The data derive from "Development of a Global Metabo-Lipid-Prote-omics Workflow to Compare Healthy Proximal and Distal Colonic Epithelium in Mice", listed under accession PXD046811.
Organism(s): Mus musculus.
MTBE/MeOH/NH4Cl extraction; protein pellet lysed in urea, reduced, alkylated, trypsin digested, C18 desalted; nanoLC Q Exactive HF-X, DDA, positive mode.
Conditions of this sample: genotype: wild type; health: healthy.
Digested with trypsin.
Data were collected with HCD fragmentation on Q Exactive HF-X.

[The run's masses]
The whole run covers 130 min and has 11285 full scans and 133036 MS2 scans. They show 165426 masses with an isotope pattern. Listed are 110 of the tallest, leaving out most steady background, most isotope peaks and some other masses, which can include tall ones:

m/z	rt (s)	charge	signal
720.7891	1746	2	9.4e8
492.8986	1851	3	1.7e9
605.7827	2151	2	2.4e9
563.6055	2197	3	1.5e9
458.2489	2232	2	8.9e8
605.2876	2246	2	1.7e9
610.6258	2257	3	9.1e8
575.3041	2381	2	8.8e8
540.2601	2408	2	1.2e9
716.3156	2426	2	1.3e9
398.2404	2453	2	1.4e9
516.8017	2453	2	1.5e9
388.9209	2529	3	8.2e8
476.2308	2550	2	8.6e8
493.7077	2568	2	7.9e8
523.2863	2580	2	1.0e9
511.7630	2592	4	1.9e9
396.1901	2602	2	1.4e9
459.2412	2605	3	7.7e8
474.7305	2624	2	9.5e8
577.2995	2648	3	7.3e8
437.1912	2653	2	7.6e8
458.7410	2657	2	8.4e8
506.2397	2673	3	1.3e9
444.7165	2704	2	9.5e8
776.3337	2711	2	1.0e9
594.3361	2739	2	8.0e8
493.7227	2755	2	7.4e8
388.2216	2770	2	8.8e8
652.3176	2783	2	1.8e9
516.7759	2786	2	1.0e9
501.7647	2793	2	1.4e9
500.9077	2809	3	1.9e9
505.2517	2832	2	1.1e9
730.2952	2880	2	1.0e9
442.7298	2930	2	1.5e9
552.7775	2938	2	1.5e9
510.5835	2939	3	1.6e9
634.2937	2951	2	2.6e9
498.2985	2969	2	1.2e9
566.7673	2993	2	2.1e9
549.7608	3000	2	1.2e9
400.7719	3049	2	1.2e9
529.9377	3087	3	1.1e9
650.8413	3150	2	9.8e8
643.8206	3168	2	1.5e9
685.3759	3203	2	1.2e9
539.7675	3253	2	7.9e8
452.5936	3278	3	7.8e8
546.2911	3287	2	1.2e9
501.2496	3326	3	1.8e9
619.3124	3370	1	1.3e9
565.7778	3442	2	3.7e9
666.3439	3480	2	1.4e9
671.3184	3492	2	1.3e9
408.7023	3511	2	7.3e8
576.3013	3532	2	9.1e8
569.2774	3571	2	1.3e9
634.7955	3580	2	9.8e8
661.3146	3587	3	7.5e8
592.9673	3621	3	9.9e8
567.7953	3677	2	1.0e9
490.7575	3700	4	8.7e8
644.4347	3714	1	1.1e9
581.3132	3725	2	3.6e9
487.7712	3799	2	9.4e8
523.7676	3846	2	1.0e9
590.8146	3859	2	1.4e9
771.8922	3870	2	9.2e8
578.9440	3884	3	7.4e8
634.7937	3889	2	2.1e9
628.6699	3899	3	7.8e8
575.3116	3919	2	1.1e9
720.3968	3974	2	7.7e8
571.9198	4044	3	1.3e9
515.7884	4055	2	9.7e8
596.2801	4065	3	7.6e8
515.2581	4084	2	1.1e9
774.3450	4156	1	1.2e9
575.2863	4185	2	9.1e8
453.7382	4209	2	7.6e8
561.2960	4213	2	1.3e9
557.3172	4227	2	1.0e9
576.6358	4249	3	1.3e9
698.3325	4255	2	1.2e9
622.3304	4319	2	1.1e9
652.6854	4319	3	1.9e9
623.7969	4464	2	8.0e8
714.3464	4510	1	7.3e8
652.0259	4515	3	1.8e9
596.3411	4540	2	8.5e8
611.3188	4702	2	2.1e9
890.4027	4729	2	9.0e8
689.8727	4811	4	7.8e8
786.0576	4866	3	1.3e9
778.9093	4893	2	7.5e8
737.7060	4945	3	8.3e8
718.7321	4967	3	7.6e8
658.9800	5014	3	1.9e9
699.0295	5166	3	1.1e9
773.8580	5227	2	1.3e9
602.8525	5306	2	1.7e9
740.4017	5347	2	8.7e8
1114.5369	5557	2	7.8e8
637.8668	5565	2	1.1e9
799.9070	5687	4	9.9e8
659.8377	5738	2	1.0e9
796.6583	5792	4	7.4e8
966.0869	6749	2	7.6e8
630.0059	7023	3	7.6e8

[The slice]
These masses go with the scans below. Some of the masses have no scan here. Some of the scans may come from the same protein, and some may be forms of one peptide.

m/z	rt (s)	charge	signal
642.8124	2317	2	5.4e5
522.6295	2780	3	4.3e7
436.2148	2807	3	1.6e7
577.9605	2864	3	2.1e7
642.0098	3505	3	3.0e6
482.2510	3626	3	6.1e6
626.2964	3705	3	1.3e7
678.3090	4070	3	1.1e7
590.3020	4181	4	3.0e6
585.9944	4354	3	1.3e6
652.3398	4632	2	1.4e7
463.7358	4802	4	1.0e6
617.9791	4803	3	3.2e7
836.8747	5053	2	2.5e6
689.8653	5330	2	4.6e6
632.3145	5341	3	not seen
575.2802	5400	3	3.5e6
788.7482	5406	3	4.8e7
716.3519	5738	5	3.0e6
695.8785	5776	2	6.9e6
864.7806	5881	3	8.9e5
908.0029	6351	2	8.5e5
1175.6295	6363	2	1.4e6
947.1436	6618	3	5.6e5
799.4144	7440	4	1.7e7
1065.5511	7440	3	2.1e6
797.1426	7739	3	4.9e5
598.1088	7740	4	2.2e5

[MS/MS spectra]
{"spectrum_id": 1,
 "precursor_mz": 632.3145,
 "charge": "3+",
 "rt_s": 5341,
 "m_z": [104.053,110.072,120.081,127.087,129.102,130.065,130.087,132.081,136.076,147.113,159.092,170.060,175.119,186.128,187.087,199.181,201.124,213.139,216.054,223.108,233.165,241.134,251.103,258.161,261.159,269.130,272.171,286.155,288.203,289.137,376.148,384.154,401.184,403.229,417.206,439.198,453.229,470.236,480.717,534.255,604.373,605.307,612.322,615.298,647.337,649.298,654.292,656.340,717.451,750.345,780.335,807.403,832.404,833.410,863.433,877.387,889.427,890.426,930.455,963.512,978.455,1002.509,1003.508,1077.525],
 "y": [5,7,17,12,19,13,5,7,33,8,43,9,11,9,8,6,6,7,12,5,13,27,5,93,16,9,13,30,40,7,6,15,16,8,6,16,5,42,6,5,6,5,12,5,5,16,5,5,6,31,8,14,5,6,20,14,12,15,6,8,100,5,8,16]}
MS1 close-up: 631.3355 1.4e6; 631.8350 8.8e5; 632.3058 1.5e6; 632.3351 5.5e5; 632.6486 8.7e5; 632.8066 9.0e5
First choice: [Carbamyl]-YKSYSPYDMLESIKK
Probability correct: 25%
Not ruled out: YK[Carbamyl]SYSPYDMLESIKK (10%); something else (65%)
Identified fragments for the leading candidate: 147.113 [y1] | 604.373 [y5] | 717.451 [y6] | 963.512 [y8] | 612.322 [y10++] | 129.102 [y1-H2O] | 130.087 [y1-NH3] | 654.292 [b5-H2O] | 104.053 [Imm-M] | 136.076 [Imm-Y]

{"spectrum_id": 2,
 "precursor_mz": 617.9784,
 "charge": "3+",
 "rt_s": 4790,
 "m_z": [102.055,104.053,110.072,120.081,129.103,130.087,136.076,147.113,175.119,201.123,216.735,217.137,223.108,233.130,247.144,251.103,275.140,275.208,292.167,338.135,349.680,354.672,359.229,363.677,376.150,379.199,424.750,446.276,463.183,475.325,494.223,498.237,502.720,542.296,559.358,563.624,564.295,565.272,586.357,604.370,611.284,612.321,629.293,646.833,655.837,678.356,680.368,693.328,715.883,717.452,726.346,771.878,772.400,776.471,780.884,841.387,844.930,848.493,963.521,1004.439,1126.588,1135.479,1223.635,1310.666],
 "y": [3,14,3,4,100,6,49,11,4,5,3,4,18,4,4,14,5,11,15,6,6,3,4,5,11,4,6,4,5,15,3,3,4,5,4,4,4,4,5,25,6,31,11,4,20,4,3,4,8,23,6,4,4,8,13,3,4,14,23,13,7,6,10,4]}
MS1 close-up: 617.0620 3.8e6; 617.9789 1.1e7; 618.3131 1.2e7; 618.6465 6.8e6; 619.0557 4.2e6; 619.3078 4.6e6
First choice: YKSYSPYDMLESIKK
Probability correct: 99%
Not ruled out: none found
Identified fragments: 147.113 [y1] | 275.208 [y2] | 475.325 [y4] | 604.370 [y5] | 717.452 [y6] | 359.229 [y6++] | 848.493 [y7] | 424.750 [y7++] | 963.521 [y8] | 1126.588 [y9] | 1223.635 [y10] | 612.321 [y10++] | 1310.666 [y11] | 655.837 [y11++] | 780.884 [y13++] | 844.930 [y14++] | 563.624 [y14+++] | 292.167 [b2] | 379.199 [b3] | 629.293 [b5] | 726.346 [b6] | 363.677 [b6++] | 1004.439 [b8] | 502.720 [b8++] | 1135.479 [b9] | 129.103 [y1-H2O] | 130.087 [y1-NH3] | 586.357 [y5-H2O] | 646.833 [y11-H2O++] | 771.878 [y13-H2O++] | 275.140 [b2-NH3] | 611.284 [b5-H2O] | 354.672 [b6-H2O++] | 201.123 [int(SI)] | 223.108 [int(SY-CO)] | 251.103 [int(SY)] | 338.135 [int(SYS)] | 376.150 [int(PYD)] | 463.183 [int(SPYD)] | 102.055 [Imm-E] | 104.053 [Imm-M] | 136.076 [Imm-Y]

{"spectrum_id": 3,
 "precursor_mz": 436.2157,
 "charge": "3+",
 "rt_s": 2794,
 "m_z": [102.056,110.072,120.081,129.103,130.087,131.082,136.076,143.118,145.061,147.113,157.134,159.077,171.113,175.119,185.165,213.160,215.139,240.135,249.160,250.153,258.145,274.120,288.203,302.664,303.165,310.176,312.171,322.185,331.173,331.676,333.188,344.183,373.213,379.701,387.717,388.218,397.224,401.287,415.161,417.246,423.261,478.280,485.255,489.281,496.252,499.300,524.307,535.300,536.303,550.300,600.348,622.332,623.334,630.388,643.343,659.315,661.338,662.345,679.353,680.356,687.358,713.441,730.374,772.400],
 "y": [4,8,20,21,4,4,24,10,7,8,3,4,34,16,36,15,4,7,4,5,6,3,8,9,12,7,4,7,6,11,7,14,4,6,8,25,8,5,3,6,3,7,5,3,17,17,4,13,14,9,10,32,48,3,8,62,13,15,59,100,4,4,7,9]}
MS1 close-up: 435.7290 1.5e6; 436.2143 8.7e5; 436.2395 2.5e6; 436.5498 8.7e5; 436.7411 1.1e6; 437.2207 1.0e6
First choice: DGFEKSPEELR
Probability correct: 90%
Not ruled out: none found
Identified fragments: 175.119 [y1] | 288.203 [y2] | 417.246 [y3] | 643.343 [y5] | 730.374 [y6] | 485.255 [y8-H2O++] | 145.061 [a2] | 102.056 [Imm-E] | 120.081 [Imm-F]

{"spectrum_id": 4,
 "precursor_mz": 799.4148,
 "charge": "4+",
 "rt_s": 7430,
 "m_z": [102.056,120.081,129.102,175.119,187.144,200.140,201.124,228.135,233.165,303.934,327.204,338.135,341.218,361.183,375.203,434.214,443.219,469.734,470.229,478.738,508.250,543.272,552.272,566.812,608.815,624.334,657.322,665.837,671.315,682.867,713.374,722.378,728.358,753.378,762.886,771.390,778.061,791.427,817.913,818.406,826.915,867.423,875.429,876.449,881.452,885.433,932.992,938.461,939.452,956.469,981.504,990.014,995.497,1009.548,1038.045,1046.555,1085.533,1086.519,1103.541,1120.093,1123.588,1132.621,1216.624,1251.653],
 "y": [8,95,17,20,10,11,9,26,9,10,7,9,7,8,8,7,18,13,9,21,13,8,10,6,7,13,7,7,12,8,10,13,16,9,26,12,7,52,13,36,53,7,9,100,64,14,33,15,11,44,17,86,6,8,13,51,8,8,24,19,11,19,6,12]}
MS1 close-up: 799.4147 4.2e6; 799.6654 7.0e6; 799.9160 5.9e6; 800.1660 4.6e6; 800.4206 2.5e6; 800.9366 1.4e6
First choice: EVKGDLENAFLNLVQC[Carbamidomethyl]IQNKPLYFADR
Probability correct: 99%
Not ruled out: none found
Identified fragments: 175.119 [y1] | 361.183 [y3] | 508.250 [y4] | 671.315 [y5] | 881.452 [y7] | 1009.548 [y8] | 1123.588 [y9] | 375.203 [y9+++] | 1251.653 [y10] | 682.867 [y11++] | 762.886 [y12++] | 826.915 [y13++] | 876.449 [y14++] | 932.992 [y15++] | 990.014 [y16++] | 1046.555 [y17++] | 1120.093 [y18++] | 771.390 [b7] | 885.433 [b8] | 443.219 [b8++] | 956.469 [b9] | 478.738 [b9++] | 1103.541 [b10] | 552.272 [b10++] | 1216.624 [b11] | 608.815 [b11++] | 665.837 [b12++] | 722.378 [b13++] | 817.913 [y13-H2O++] | 818.406 [y13-NH3++] | 981.504 [y16-NH3++] | 1038.045 [y17-NH3++] | 624.334 [b6-H2O] | 753.378 [b7-H2O] | 867.423 [b8-H2O] | 434.214 [b8-H2O++] | 938.461 [b9-H2O] | 939.452 [b9-NH3] | 469.734 [b9-H2O++] | 470.229 [b9-NH3++] | 1085.533 [b10-H2O] | 1086.519 [b10-NH3] | 543.272 [b10-H2O++] | 657.322 [b12-NH3++] | 713.374 [b13-H2O++] | 102.056 [a1] | 201.124 [a2] | 200.140 [int(LN-CO)] | 228.135 [int(LN)] | 327.204 [int(NLV)] | 341.218 [int(LNL)] | 120.081 [Imm-F]

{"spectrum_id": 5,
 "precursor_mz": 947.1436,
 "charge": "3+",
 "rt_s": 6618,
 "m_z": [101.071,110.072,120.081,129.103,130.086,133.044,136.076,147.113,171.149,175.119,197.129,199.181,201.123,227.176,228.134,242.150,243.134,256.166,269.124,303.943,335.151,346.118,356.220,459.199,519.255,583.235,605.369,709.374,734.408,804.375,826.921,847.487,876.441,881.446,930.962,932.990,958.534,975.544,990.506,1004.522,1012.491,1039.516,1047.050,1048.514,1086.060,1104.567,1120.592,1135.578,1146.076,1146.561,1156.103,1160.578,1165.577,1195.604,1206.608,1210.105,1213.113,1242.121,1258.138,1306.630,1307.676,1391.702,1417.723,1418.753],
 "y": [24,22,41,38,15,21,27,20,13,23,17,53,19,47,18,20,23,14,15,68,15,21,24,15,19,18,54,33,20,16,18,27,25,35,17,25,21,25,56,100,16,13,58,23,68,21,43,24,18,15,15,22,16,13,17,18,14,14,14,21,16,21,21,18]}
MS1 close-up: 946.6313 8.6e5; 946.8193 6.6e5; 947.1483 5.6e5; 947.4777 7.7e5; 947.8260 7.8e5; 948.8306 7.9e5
Compared with scan 4, this peptide measures about 355.22 Da lighter. The peaks in common include scan 4's y1, y7, y13++, y14++ and y15++.
First choice: GDLENAFLN[Deamidated]LVQC[Carbamidomethyl]IQNKPLYFADR
Probability correct: 90%
Not ruled out: none found
Identified fragments: 175.119 [y1] | 881.446 [y7] | 826.921 [y13++] | 876.441 [y14++] | 932.990 [y15++] | 990.506 [y16++] | 1047.050 [y17++] | 1120.592 [y18++] | 1156.103 [y19++] | 1213.113 [y20++] | 1391.702 [y23++] | 583.235 [b6-NH3] | 101.071 [Imm-Q] | 120.081 [Imm-F] | 133.044 [Imm-C(cam)] | 136.076 [Imm-Y]

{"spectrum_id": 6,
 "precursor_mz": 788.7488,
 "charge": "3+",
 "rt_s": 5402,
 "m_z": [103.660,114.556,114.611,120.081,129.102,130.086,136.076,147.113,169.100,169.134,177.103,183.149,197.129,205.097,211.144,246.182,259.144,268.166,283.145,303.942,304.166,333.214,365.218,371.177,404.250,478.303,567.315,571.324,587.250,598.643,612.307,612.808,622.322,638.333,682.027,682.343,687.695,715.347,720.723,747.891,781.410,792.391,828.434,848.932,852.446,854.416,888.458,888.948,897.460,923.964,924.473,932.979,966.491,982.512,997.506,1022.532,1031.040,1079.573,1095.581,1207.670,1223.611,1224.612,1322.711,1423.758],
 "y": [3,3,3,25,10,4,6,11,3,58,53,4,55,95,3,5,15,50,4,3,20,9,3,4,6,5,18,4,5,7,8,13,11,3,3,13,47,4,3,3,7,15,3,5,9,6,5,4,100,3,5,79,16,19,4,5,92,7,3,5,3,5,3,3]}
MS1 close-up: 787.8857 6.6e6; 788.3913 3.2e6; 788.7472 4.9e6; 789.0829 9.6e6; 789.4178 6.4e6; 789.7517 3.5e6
First choice: GFVPVAPIC[Carbamidomethyl]TDKINAVDYASVK
Probability correct: 99%
Not ruled out: none found
Identified fragments: 147.113 [y1] | 246.182 [y2] | 333.214 [y3] | 404.250 [y4] | 567.315 [y5] | 682.343 [y6] | 781.410 [y7] | 852.446 [y8] | 966.491 [y9] | 1079.573 [y10] | 1207.670 [y11] | 792.391 [y14++] | 848.932 [y15++] | 897.460 [y16++] | 932.979 [y17++] | 982.512 [y18++] | 1031.040 [y19++] | 687.695 [y19+++] | 720.723 [y20+++] | 205.097 [b2] | 304.166 [b3] | 571.324 [b6] | 129.102 [y1-H2O] | 130.086 [y1-NH3] | 888.458 [y16-H2O++] | 888.948 [y16-NH3++] | 924.473 [y17-NH3++] | 1022.532 [y19-NH3++] | 747.891 [b14-H2O++] | 177.103 [a2] | 169.134 [int(VP-CO)] | 183.149 [int(PI-CO)] | 197.129 [int(VP)] | 211.144 [int(PI)] | 268.166 [int(PVA)] | 365.218 [int(PVAP)] | 371.177 [int(PIC[Carbamidomethyl])] | 478.303 [int(PVAPI)] | 587.250 [int(PIC[Carbamidomethyl]TD)] | 638.333 [int(PVAPIC[Carbamidomethyl])] | 715.347 [int(PIC[Carbamidomethyl]TDK)] | 120.081 [Imm-F] | 136.076 [Imm-Y]

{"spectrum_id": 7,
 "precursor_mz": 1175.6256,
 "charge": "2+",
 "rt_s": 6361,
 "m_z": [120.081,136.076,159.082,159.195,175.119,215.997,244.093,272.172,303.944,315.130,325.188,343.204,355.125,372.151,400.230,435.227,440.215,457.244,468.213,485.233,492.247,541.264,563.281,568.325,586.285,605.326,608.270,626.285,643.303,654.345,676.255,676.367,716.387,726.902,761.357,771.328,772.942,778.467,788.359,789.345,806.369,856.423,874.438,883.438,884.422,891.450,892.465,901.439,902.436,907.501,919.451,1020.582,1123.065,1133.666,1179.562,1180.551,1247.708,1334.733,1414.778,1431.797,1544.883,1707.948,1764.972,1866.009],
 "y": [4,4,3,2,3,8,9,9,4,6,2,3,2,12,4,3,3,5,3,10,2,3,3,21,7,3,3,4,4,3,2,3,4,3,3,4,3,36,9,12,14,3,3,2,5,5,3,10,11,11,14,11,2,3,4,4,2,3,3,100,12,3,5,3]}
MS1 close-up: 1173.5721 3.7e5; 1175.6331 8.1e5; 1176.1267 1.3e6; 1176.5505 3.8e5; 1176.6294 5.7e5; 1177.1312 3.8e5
First choice: NEAGLTGYIPSNILEPLPAGAPR
Probability correct: 99%
Not ruled out: none found
Identified fragments: 175.119 [y1] | 272.172 [y2] | 343.204 [y3] | 400.230 [y4] | 568.325 [y6] | 778.467 [y8] | 907.501 [y9] | 1020.582 [y10] | 1133.666 [y11] | 1247.708 [y12] | 1334.733 [y13] | 1431.797 [y14] | 1544.883 [y15] | 772.942 [y15++] | 1707.948 [y16] | 1764.972 [y17] | 1866.009 [y18] | 244.093 [b2] | 315.130 [b3] | 372.151 [b4] | 485.233 [b5] | 586.285 [b6] | 643.303 [b7] | 806.369 [b8] | 919.451 [b9] | 1414.778 [y14-NH3] | 355.125 [b4-NH3] | 468.213 [b5-NH3] | 626.285 [b7-NH3] | 788.359 [b8-H2O] | 789.345 [b8-NH3] | 901.439 [b9-H2O] | 902.436 [b9-NH3] | 457.244 [a5] | 435.227 [int(LTGY)] | 654.345 [int(PSNILE)] | 136.076 [Imm-Y]

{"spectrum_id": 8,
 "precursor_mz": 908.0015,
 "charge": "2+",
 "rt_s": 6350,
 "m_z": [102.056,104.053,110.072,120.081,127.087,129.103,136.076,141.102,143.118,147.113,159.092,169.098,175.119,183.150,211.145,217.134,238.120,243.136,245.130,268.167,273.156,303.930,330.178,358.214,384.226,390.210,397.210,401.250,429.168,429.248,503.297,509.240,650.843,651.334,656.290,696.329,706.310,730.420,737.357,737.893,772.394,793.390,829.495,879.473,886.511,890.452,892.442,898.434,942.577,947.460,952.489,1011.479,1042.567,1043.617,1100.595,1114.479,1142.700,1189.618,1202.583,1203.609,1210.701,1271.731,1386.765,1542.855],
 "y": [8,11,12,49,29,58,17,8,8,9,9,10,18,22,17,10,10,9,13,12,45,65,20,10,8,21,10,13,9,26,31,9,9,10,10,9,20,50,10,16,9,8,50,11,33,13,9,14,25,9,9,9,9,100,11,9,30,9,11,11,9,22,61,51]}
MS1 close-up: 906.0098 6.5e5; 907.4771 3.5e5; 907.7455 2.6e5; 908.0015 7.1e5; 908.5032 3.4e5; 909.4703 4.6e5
First choice: TK[Carbamyl]GVDEVTIVNILTNR
Probability correct: 85%
Not ruled out: something else (15%)
Identified fragments: 175.119 [y1] | 390.210 [y3] | 503.297 [y4] | 730.420 [y6] | 829.495 [y7] | 942.577 [y8] | 1043.617 [y9] | 1142.700 [y10] | 1271.731 [y11] | 1386.765 [y12] | 1542.855 [y14] | 273.156 [b2] | 330.178 [b3] | 429.248 [b4] | 772.394 [b7] | 656.290 [b6-NH3] | 401.250 [a4] | 102.056 [Imm-E]

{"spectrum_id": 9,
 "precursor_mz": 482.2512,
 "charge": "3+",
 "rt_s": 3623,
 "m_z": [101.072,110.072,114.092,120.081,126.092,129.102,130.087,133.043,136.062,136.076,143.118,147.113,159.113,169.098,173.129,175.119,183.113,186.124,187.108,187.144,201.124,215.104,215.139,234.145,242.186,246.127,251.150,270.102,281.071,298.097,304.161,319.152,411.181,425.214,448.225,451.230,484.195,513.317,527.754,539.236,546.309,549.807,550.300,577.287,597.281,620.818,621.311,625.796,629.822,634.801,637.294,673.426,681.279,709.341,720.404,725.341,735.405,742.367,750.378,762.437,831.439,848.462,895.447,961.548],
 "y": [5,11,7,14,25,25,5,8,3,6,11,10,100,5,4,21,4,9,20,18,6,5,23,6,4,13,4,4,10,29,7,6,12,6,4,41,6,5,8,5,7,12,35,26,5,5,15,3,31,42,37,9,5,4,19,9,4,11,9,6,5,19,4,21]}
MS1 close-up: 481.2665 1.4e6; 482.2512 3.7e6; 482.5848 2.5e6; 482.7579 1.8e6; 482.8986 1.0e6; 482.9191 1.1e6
First choice: SVC[Carbamidomethyl]HLQK[Acetyl]VFER
Probability correct: 90%
Not ruled out: none found
Identified fragments: 175.119 [y1] | 304.161 [y2] | 451.230 [y3] | 550.300 [y4] | 720.404 [y5] | 848.462 [y6] | 961.548 [y7] | 549.807 [y8++] | 629.822 [y9++] | 187.108 [b2] | 484.195 [b4] | 597.281 [b5] | 725.341 [b6] | 895.447 [b7] | 448.225 [b7++] | 831.439 [y6-NH3] | 620.818 [y9-H2O++] | 621.311 [y9-NH3++] | 169.098 [b2-H2O] | 159.113 [a2] | 251.150 [int(HL)] | 270.102 [int(C[Carbamidomethyl]H-CO)] | 298.097 [int(C[Carbamidomethyl]H)] | 411.181 [int(C[Carbamidomethyl]HL)] | 101.072 [Imm-Q] | 110.072 [Imm-H] | 120.081 [Imm-F] | 126.092 [Imm-K(ac)-NH3] | 133.043 [Imm-C(cam)] | 143.118 [Imm-K(ac)]

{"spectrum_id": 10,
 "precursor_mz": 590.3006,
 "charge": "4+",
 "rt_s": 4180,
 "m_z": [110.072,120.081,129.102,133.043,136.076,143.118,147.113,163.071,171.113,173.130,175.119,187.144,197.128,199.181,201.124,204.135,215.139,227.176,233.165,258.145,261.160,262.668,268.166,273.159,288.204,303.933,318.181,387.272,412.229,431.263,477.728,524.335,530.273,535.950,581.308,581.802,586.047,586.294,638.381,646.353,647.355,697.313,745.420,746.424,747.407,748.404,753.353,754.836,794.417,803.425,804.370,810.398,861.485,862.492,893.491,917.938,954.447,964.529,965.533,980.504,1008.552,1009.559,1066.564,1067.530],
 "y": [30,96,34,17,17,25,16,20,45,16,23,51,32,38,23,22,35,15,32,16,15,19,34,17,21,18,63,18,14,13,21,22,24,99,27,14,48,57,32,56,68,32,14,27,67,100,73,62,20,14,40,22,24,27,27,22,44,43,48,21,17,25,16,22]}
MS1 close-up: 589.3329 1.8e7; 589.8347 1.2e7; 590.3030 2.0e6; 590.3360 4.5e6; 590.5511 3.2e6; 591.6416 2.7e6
First choice: RAPSPEDPERDEEVLNHVLR
Probability correct: 90%
Not ruled out: none found
Identified fragments: 175.119 [y1] | 288.204 [y2] | 387.272 [y3] | 524.335 [y4] | 262.668 [y4++] | 638.381 [y5] | 803.425 [y13++] | 535.950 [y13+++] | 412.229 [b4] | 753.353 [b7] | 754.836 [b13++] | 804.370 [b14++] | 917.938 [b16++] | 794.417 [y13-H2O++] | 586.047 [precursor-NH3++++] | 110.072 [Imm-H] | 586.294 [precursor-NH3++++ isotope]

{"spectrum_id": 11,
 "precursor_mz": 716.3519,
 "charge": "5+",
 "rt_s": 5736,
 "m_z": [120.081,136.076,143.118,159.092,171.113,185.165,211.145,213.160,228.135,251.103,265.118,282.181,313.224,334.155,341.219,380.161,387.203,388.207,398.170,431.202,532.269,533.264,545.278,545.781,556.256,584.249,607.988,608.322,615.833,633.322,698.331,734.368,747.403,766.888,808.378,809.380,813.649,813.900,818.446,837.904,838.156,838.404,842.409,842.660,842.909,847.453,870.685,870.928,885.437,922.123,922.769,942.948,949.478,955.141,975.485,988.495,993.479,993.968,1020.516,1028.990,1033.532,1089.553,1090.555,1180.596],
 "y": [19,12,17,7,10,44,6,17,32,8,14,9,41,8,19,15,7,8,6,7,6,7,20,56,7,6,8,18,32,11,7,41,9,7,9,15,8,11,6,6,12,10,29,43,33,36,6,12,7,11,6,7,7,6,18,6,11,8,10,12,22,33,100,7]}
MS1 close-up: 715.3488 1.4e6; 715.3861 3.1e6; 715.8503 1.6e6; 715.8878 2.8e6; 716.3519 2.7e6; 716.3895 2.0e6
First choice: VLDGM[Oxidation]TVVHSIELQ[Ammonia-loss]ATDGHDRPLTDC[Carbamidomethyl]TIVNSGK
Probability correct: 30%
Not ruled out: something else (70%)
Identified fragments: 993.479 [y9] | 885.437 [y16++] | 942.948 [y17++] | 1028.990 [y19++] | 949.478 [y26+++] | 213.160 [b2] | 387.203 [y4-H2O] | 185.165 [a2]

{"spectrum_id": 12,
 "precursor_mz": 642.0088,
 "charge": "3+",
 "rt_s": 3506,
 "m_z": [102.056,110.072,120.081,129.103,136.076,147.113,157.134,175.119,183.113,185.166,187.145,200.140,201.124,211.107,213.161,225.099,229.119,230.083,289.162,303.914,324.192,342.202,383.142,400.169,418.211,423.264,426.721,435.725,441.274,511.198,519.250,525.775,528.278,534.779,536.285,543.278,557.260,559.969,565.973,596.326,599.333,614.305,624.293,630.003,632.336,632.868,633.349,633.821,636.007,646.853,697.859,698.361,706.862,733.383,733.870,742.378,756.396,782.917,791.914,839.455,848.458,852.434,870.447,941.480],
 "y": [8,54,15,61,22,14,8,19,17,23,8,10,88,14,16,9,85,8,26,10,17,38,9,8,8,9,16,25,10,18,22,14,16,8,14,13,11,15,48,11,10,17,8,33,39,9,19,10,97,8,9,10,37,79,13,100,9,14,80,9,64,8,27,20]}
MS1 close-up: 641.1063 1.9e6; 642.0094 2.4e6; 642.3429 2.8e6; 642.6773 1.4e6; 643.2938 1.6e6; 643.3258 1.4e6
First choice: EVIVAKDEVAHTLTENR
Probability correct: 99%
Not ruled out: none found
Identified fragments: 175.119 [y1] | 289.162 [y2] | 519.250 [y4] | 632.336 [y5] | 733.383 [y6] | 870.447 [y7] | 435.725 [y7++] | 941.480 [y8] | 706.862 [y12++] | 742.378 [y13++] | 791.914 [y14++] | 528.278 [y14+++] | 848.458 [y15++] | 565.973 [y15+++] | 229.119 [b2] | 342.202 [b3] | 441.274 [b4] | 596.326 [b11++] | 646.853 [b12++] | 852.434 [y7-H2O] | 426.721 [y7-H2O++] | 697.859 [y12-H2O++] | 733.870 [y13-NH3++] | 782.917 [y14-H2O++] | 839.455 [y15-H2O++] | 211.107 [b2-H2O] | 324.192 [b3-H2O] | 423.264 [b4-H2O] | 102.056 [a1] | 201.124 [a2] | 636.007 [precursor-H2O+++] | 185.166 [int(VI-CO)] | 200.140 [int(AK)] | 213.161 [int(VI)] | 110.072 [Imm-H] | 698.361 [y12-H2O++ isotope]

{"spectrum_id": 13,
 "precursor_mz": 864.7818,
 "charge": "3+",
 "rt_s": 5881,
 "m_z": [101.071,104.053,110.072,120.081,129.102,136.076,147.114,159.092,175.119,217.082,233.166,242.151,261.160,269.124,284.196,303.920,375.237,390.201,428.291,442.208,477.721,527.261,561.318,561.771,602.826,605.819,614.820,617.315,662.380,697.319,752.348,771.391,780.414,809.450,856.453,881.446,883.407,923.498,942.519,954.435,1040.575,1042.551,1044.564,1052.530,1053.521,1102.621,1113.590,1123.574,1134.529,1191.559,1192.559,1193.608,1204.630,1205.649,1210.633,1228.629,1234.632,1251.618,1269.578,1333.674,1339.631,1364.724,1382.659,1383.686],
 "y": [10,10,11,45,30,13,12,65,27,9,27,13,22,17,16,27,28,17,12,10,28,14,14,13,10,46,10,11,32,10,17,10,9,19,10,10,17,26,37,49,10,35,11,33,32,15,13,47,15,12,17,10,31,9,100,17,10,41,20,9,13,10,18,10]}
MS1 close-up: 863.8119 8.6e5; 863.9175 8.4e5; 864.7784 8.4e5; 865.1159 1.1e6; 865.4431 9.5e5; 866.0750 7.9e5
First choice: LSSKPEEVTAWLQAENFSTVTVR
Probability correct: 99%
Not ruled out: none found
Identified fragments: 175.119 [y1] | 375.237 [y3] | 662.380 [y6] | 809.450 [y7] | 923.498 [y8] | 1052.530 [y9] | 1123.574 [y10] | 1251.618 [y11] | 1364.724 [y12] | 771.391 [b7] | 1042.551 [b10] | 1228.629 [b11] | 614.820 [b11++] | 617.315 [y11-H2O++] | 1210.633 [b11-H2O] | 605.819 [b11-H2O++] | 242.151 [int(LQ)] | 101.071 [Imm-Q] | 120.081 [Imm-F] | 159.092 [Imm-W]
Apparently also in the isolation window: HGLEVSEMAVSELPGNPNAVWTVR, charge 3, m/z 864.77; its peaks: 561.318 [y4] | 942.519 [y8] | 954.435 [b9] | 1113.590 [y10] | 1269.578 [b12] | 1382.659 [b13]

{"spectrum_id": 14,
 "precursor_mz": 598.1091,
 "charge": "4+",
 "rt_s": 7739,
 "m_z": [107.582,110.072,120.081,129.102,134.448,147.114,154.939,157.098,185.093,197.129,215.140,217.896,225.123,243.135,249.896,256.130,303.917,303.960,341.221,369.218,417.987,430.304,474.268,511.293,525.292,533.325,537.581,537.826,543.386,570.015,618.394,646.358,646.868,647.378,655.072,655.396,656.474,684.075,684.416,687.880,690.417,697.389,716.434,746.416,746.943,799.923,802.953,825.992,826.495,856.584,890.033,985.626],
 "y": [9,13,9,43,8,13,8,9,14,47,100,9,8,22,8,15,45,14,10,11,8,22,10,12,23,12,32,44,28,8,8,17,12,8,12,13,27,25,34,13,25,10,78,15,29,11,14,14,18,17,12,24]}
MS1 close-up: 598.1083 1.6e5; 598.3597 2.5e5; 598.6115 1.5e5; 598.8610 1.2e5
First choice: ELPSALKSALSGHLETVILGLLK
Probability correct: 99%
Not ruled out: none found
Identified fragments: 147.114 [y1] | 430.304 [y4] | 543.386 [y5] | 656.474 [y6] | 856.584 [y8] | 985.626 [y9] | 618.394 [y11++] | 690.417 [y13++] | 825.992 [y16++] | 890.033 [y17++] | 655.072 [y19+++] | 684.075 [y20+++] | 716.434 [y21+++] | 537.581 [y21++++] | 243.135 [b2] | 646.358 [b13++] | 129.102 [y1-H2O] | 225.123 [b2-H2O] | 215.140 [a2] | 157.098 [int(PS-CO)] | 185.093 [int(PS)] | 256.130 [int(PSA)] | 110.072 [Imm-H] | 826.495 [y16++ isotope]

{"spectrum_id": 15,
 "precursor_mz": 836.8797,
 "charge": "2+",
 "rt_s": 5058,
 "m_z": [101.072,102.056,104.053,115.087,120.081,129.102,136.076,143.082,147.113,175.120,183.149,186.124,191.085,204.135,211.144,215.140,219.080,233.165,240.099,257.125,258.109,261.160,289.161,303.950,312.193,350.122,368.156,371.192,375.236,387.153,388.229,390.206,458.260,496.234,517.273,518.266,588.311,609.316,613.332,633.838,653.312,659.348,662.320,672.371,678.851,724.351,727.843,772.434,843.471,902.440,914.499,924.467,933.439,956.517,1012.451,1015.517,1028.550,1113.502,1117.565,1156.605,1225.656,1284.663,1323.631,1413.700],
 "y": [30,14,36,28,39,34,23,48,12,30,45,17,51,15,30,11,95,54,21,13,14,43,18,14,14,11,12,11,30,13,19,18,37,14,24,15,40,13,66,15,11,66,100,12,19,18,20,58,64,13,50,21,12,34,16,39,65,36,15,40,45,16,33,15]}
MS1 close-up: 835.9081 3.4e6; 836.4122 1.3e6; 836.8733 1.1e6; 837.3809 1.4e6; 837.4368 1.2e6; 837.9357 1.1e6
First choice: SMMPITNQDS[Phospho]ISLR
Probability correct: 90%
Not ruled out: none found
Identified fragments: 175.120 [y1] | 375.236 [y3] | 1012.451 [y8] | 1113.502 [y9] | 1323.631 [y11] | 662.320 [y11++] | 727.843 [y12++] | 219.080 [b2] | 350.122 [b3] | 672.371 [y6-H3PO4] | 1015.517 [y9-H3PO4] | 1225.656 [y11-H3PO4] | 613.332 [y11-H3PO4++] | 653.312 [y11-H2O++] | 678.851 [y12-H3PO4++] | 191.085 [a2] | 312.193 [int(PIT)] | 101.072 [Imm-Q] | 104.053 [Imm-M]

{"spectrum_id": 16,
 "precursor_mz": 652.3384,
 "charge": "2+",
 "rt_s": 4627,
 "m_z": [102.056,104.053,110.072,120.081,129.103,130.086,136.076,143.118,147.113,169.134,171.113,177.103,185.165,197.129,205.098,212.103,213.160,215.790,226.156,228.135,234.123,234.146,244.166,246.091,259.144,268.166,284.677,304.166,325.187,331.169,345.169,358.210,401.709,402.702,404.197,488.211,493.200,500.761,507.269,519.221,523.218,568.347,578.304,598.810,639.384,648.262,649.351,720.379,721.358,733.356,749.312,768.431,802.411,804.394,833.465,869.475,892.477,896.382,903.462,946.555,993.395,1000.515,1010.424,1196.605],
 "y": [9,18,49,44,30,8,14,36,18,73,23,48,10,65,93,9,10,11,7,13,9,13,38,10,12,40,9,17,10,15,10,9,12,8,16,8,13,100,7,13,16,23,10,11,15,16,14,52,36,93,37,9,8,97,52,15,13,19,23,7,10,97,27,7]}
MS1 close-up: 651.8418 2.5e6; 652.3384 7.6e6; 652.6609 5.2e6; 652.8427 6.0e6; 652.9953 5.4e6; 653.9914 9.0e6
Compared with scan 6, this peptide measures about 1060.56 Da lighter. Recurring here: that scan's b2, b3 and y1. Moved by the same mass, divided by the ion's charge: scan 6's y17++ to 402.702 (y7++ here), y19++ to 500.761 (y9++ here).
First choice: GFVPVAPIC[Carbamidomethyl]TDK
Probability correct: 99%
Not ruled out: none found
Identified fragments: 147.113 [y1] | 523.218 [y4] | 733.356 [y6] | 804.394 [y7] | 402.702 [y7++] | 903.462 [y8] | 1000.515 [y9] | 500.761 [y9++] | 205.098 [b2] | 304.166 [b3] | 129.103 [y1-H2O] | 130.086 [y1-NH3] | 177.103 [a2] | 120.081 [Imm-F]
Apparently also in the isolation window: VAPEEHPVLLTEAPLNPK, charge 3, m/z 652.03; its peaks: 171.113 [b2] | 244.166 [y2] | 268.166 [b3] | 358.210 [y3] | 568.347 [y5] | 639.384 [y6] | 768.431 [y7] | 869.475 [y8]

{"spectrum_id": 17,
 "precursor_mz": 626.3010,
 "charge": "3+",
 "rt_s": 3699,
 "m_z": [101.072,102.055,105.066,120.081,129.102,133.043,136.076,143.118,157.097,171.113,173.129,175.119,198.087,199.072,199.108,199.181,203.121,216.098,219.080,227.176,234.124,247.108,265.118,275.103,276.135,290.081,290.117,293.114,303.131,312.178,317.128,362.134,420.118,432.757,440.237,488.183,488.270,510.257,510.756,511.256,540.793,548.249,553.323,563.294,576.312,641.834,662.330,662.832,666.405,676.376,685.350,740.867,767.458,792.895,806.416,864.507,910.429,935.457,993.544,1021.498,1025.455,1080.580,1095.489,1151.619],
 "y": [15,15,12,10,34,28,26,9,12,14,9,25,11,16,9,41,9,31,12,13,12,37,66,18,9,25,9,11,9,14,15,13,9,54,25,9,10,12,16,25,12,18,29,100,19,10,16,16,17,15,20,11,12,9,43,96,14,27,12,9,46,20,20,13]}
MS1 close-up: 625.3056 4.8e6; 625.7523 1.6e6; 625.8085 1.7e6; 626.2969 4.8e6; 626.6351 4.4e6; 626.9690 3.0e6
First choice: EYSQSMASEPTLLQHR
Probability correct: 99%
Not ruled out: none found
Identified fragments: 175.119 [y1] | 312.178 [y2] | 440.237 [y3] | 553.323 [y4] | 666.405 [y5] | 767.458 [y6] | 864.507 [y7] | 432.757 [y7++] | 993.544 [y8] | 1080.580 [y9] | 540.793 [y9++] | 1151.619 [y10] | 576.312 [y10++] | 641.834 [y11++] | 685.350 [y12++] | 792.895 [y14++] | 293.114 [b2] | 488.270 [y8-H2O++] | 740.867 [y13-NH3++] | 275.103 [b2-H2O] | 362.134 [b3-H2O] | 102.055 [a1] | 265.118 [a2] | 171.113 [int(PT-CO)] | 198.087 [int(SQ-H2O)] | 199.108 [int(PT)] | 199.181 [int(LL-CO)] | 216.098 [int(SQ)] | 219.080 [int(SM)] | 227.176 [int(LL)] | 290.117 [int(SMA)] | 303.131 [int(SQS)] | 101.072 [Imm-Q] | 136.076 [Imm-Y]

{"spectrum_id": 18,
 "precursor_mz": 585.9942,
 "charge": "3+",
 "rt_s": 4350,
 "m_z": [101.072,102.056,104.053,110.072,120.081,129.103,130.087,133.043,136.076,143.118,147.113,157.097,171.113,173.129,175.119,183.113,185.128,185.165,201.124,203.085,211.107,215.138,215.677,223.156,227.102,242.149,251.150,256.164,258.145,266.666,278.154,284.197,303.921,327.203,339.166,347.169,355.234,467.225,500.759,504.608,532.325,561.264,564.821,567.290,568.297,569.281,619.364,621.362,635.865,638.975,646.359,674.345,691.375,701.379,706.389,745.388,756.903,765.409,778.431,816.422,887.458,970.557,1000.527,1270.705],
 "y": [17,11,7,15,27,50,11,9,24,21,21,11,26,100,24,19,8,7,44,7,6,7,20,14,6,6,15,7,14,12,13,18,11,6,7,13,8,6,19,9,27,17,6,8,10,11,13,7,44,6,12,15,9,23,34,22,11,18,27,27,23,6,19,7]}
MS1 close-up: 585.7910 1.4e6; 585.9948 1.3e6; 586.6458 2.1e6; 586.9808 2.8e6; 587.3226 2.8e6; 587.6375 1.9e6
First choice: TVGVEPAADGKGVVVVMK
Probability correct: 90%
Not ruled out: none found
Identified fragments: 147.113 [y1] | 278.154 [y2] | 635.865 [y13++] | 778.431 [y16++] | 201.124 [b2] | 258.145 [b3] | 129.103 [y1-H2O] | 130.087 [y1-NH3] | 691.375 [y14-H2O++] | 183.113 [b2-H2O] | 173.129 [a2] | 256.164 [int(VGV)] | 355.234 [int(GVVV)] | 102.056 [Imm-E] | 104.053 [Imm-M]

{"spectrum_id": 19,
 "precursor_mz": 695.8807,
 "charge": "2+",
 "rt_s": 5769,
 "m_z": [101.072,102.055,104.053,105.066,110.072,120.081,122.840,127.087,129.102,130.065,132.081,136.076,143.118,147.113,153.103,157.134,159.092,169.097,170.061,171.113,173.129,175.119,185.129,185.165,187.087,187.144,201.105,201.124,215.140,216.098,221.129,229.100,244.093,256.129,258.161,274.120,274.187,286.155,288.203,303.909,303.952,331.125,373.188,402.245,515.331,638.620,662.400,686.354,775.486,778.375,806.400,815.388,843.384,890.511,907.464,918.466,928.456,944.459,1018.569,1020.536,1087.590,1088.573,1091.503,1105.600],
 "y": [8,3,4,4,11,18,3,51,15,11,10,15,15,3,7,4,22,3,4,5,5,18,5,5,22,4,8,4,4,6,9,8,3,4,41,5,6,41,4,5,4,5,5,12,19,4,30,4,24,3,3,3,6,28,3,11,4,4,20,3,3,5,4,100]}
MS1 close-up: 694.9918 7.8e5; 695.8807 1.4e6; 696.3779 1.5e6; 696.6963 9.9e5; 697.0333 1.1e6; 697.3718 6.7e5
First choice: VWSQDLFLQVR
Probability correct: 99%
Not ruled out: none found
Identified fragments: 175.119 [y1] | 274.187 [y2] | 402.245 [y3] | 515.331 [y4] | 662.400 [y5] | 775.486 [y6] | 890.511 [y7] | 1018.569 [y8] | 1105.600 [y9] | 286.155 [b2] | 373.188 [b3] | 1087.590 [y9-H2O] | 1088.573 [y9-NH3] | 258.161 [a2] | 216.098 [int(SQ)] | 244.093 [int(QD)] | 274.120 [int(WS)] | 331.125 [int(SQD)] | 101.072 [Imm-Q] | 120.081 [Imm-F] | 159.092 [Imm-W]

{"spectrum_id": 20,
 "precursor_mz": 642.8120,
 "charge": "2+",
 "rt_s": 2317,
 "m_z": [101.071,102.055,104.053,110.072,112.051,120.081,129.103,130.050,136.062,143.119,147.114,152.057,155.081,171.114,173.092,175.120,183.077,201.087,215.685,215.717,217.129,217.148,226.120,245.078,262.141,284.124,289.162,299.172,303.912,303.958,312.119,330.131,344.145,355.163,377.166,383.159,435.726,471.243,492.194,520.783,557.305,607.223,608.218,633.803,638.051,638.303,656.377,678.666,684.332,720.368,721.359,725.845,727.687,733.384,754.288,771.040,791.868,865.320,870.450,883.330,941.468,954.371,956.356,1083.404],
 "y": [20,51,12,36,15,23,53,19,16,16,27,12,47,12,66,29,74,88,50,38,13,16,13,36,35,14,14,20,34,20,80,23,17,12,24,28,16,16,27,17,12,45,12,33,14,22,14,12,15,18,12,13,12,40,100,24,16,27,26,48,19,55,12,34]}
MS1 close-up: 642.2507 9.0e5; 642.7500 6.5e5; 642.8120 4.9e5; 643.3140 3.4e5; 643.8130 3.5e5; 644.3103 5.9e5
Compared with scan 12, this peptide measures about 639.40 Da lighter. Recurring here: that scan's y1, y2, y6, y7, y7++ and y8.
First choice: DEVAHTLTENR
Probability correct: 99%
Not ruled out: none found
Identified fragments: 175.120 [y1] | 289.162 [y2] | 733.384 [y6] | 870.450 [y7] | 435.726 [y7++] | 941.468 [y8] | 471.243 [y8++] | 520.783 [y9++] | 245.078 [b2] | 344.145 [b3] | 633.803 [precursor-H2O++] | 102.055 [Imm-E] | 110.072 [Imm-H]

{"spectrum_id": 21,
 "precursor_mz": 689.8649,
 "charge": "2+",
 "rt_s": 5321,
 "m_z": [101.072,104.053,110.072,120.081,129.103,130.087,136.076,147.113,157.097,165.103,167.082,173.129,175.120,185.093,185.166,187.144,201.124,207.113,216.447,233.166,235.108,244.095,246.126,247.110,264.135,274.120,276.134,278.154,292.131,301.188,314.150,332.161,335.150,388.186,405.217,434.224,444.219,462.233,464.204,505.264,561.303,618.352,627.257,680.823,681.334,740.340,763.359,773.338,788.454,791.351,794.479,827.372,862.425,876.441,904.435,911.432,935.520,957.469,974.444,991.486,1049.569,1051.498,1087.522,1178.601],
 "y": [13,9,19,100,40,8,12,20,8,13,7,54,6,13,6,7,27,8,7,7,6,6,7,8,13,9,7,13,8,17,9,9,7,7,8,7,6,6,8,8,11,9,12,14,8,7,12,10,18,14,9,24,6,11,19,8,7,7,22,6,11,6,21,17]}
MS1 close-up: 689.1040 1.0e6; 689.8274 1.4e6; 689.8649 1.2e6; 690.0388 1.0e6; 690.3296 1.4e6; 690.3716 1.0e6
First choice: TVENFVALATGEK
Probability correct: 99%
Not ruled out: none found
Identified fragments: 147.113 [y1] | 434.224 [y4] | 505.264 [y5] | 618.352 [y6] | 788.454 [y8] | 935.520 [y9] | 1049.569 [y10] | 1178.601 [y11] | 201.124 [b2] | 129.103 [y1-H2O] | 130.087 [y1-NH3] | 173.129 [a2] | 120.081 [Imm-F]
Apparently also in the isolation window: QYLFSLYEC[Carbamidomethyl]R, charge 2, m/z 689.83; its peaks: 175.120 [y1] | 292.131 [b2] | 335.150 [y2] | 405.217 [b3] | 627.257 [y4] | 740.340 [y5] | 827.372 [y6] | 974.444 [y7] | 1087.522 [y8]

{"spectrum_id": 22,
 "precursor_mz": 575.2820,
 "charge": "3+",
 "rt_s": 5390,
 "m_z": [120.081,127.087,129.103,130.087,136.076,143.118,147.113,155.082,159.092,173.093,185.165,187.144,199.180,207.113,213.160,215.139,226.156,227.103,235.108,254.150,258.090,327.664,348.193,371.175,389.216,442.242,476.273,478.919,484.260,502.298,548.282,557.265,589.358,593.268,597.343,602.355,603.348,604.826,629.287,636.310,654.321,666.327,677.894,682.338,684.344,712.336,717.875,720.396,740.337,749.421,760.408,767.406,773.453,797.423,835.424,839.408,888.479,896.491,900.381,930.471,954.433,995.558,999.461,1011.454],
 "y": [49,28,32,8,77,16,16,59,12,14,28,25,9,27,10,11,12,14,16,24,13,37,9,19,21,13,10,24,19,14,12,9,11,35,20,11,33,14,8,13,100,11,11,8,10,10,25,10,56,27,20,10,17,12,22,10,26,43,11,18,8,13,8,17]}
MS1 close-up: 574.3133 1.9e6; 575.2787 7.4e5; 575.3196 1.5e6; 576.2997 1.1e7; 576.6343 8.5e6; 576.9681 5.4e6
Relative to scan 2, the neutral mass is about 128.09 Da lighter. Recurring here: scan 2's y1. Moved by the same mass: that scan's y5 to 476.273 (y4 here), y6 to 589.358 (y5 here), y7 to 720.396 (y6 here), y8 to 835.424 (y7 here).
First choice: YKSYSPYDMLESIK
Probability correct: 90%
Not ruled out: none found
Identified fragments: 147.113 [y1] | 476.273 [y4] | 589.358 [y5] | 720.396 [y6] | 835.424 [y7] | 129.103 [y1-H2O] | 130.087 [y1-NH3] | 136.076 [Imm-Y]

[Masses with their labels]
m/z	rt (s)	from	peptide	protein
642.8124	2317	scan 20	DEVAHTLTENR	Akt1
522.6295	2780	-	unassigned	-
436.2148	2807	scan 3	DGFEKSPEELR	Tst
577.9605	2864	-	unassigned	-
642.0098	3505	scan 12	EVIVAKDEVAHTLTENR	Akt1
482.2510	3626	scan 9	SVC[Carbamidomethyl]HLQK[Acetyl]VFER	Anxa2
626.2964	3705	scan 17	EYSQSMASEPTLLQHR	Eps8l3
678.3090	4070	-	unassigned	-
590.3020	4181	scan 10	RAPSPEDPERDEEVLNHVLR	Eps8l3
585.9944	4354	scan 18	TVGVEPAADGKGVVVVMK	Rpl28
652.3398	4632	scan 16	GFVPVAPIC[Carbamidomethyl]TDK	Abhd14b
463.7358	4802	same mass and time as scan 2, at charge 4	YKSYSPYDMLESIKK	Anxa2
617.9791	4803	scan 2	YKSYSPYDMLESIKK	Anxa2
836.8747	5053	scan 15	SMMPITNQDS[Phospho]ISLR	Eps8l3
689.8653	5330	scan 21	TVENFVALATGEK	Ppic
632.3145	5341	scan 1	[Carbamyl]-YKSYSPYDMLESIKK (only a guess)	Anxa2, if the peptide is right
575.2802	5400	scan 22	YKSYSPYDMLESIK	Anxa2
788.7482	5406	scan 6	GFVPVAPIC[Carbamidomethyl]TDKINAVDYASVK	Abhd14b
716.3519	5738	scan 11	VLDGM[Oxidation]TVVHSIELQ[Ammonia-loss]ATDGHDRPLTDC[Carbamidomethyl]TIVNSGK (only a guess)	Ppic, if the peptide is right
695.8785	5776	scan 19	VWSQDLFLQVR	Eps8l3
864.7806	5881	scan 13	LSSKPEEVTAWLQAENFSTVTVR	Eps8l3
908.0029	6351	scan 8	TK[Carbamyl]GVDEVTIVNILTNR	Anxa2
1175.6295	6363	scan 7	NEAGLTGYIPSNILEPLPAGAPR	Eps8l3
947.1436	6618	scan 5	GDLENAFLN[Deamidated]LVQC[Carbamidomethyl]IQNKPLYFADR	Anxa2
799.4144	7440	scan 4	EVKGDLENAFLNLVQC[Carbamidomethyl]IQNKPLYFADR	Anxa2
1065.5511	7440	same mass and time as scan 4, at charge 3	EVKGDLENAFLNLVQC[Carbamidomethyl]IQNKPLYFADR	Anxa2
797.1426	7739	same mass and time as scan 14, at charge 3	ELPSALKSALSGHLETVILGLLK	Anxa2
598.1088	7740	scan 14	ELPSALKSALSGHLETVILGLLK	Anxa2

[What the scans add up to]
- Scans 2, 4, 5, 8, 9, 14 and 22: 7 peptides of Annexin A2 (Anxa2, P07356). These scans cover residues 48-63, 82-104 and 221-273 of its 339 residues. Scan 1 may belong here too.
- Scans 6 and 16: 2 peptides of Putative protein-lysine deacylase ABHD14B (Abhd14b, Q8VCR7). These scans cover residues 130-151 of its 210 residues.
- Scans 7, 10, 13, 15, 17 and 19: 6 peptides of Epidermal growth factor receptor kinase substrate 8-like protein 3 (Eps8l3, Q91WL0). These scans cover residues 15-30, 63-73, 235-254, 408-421, 498-520 and 534-556 of its 600 residues.
- Scans 12 and 20: 2 peptides of RAC-alpha serine/threonine-protein kinase (Akt1, P31750). These scans cover residues 184-200 of its 480 residues.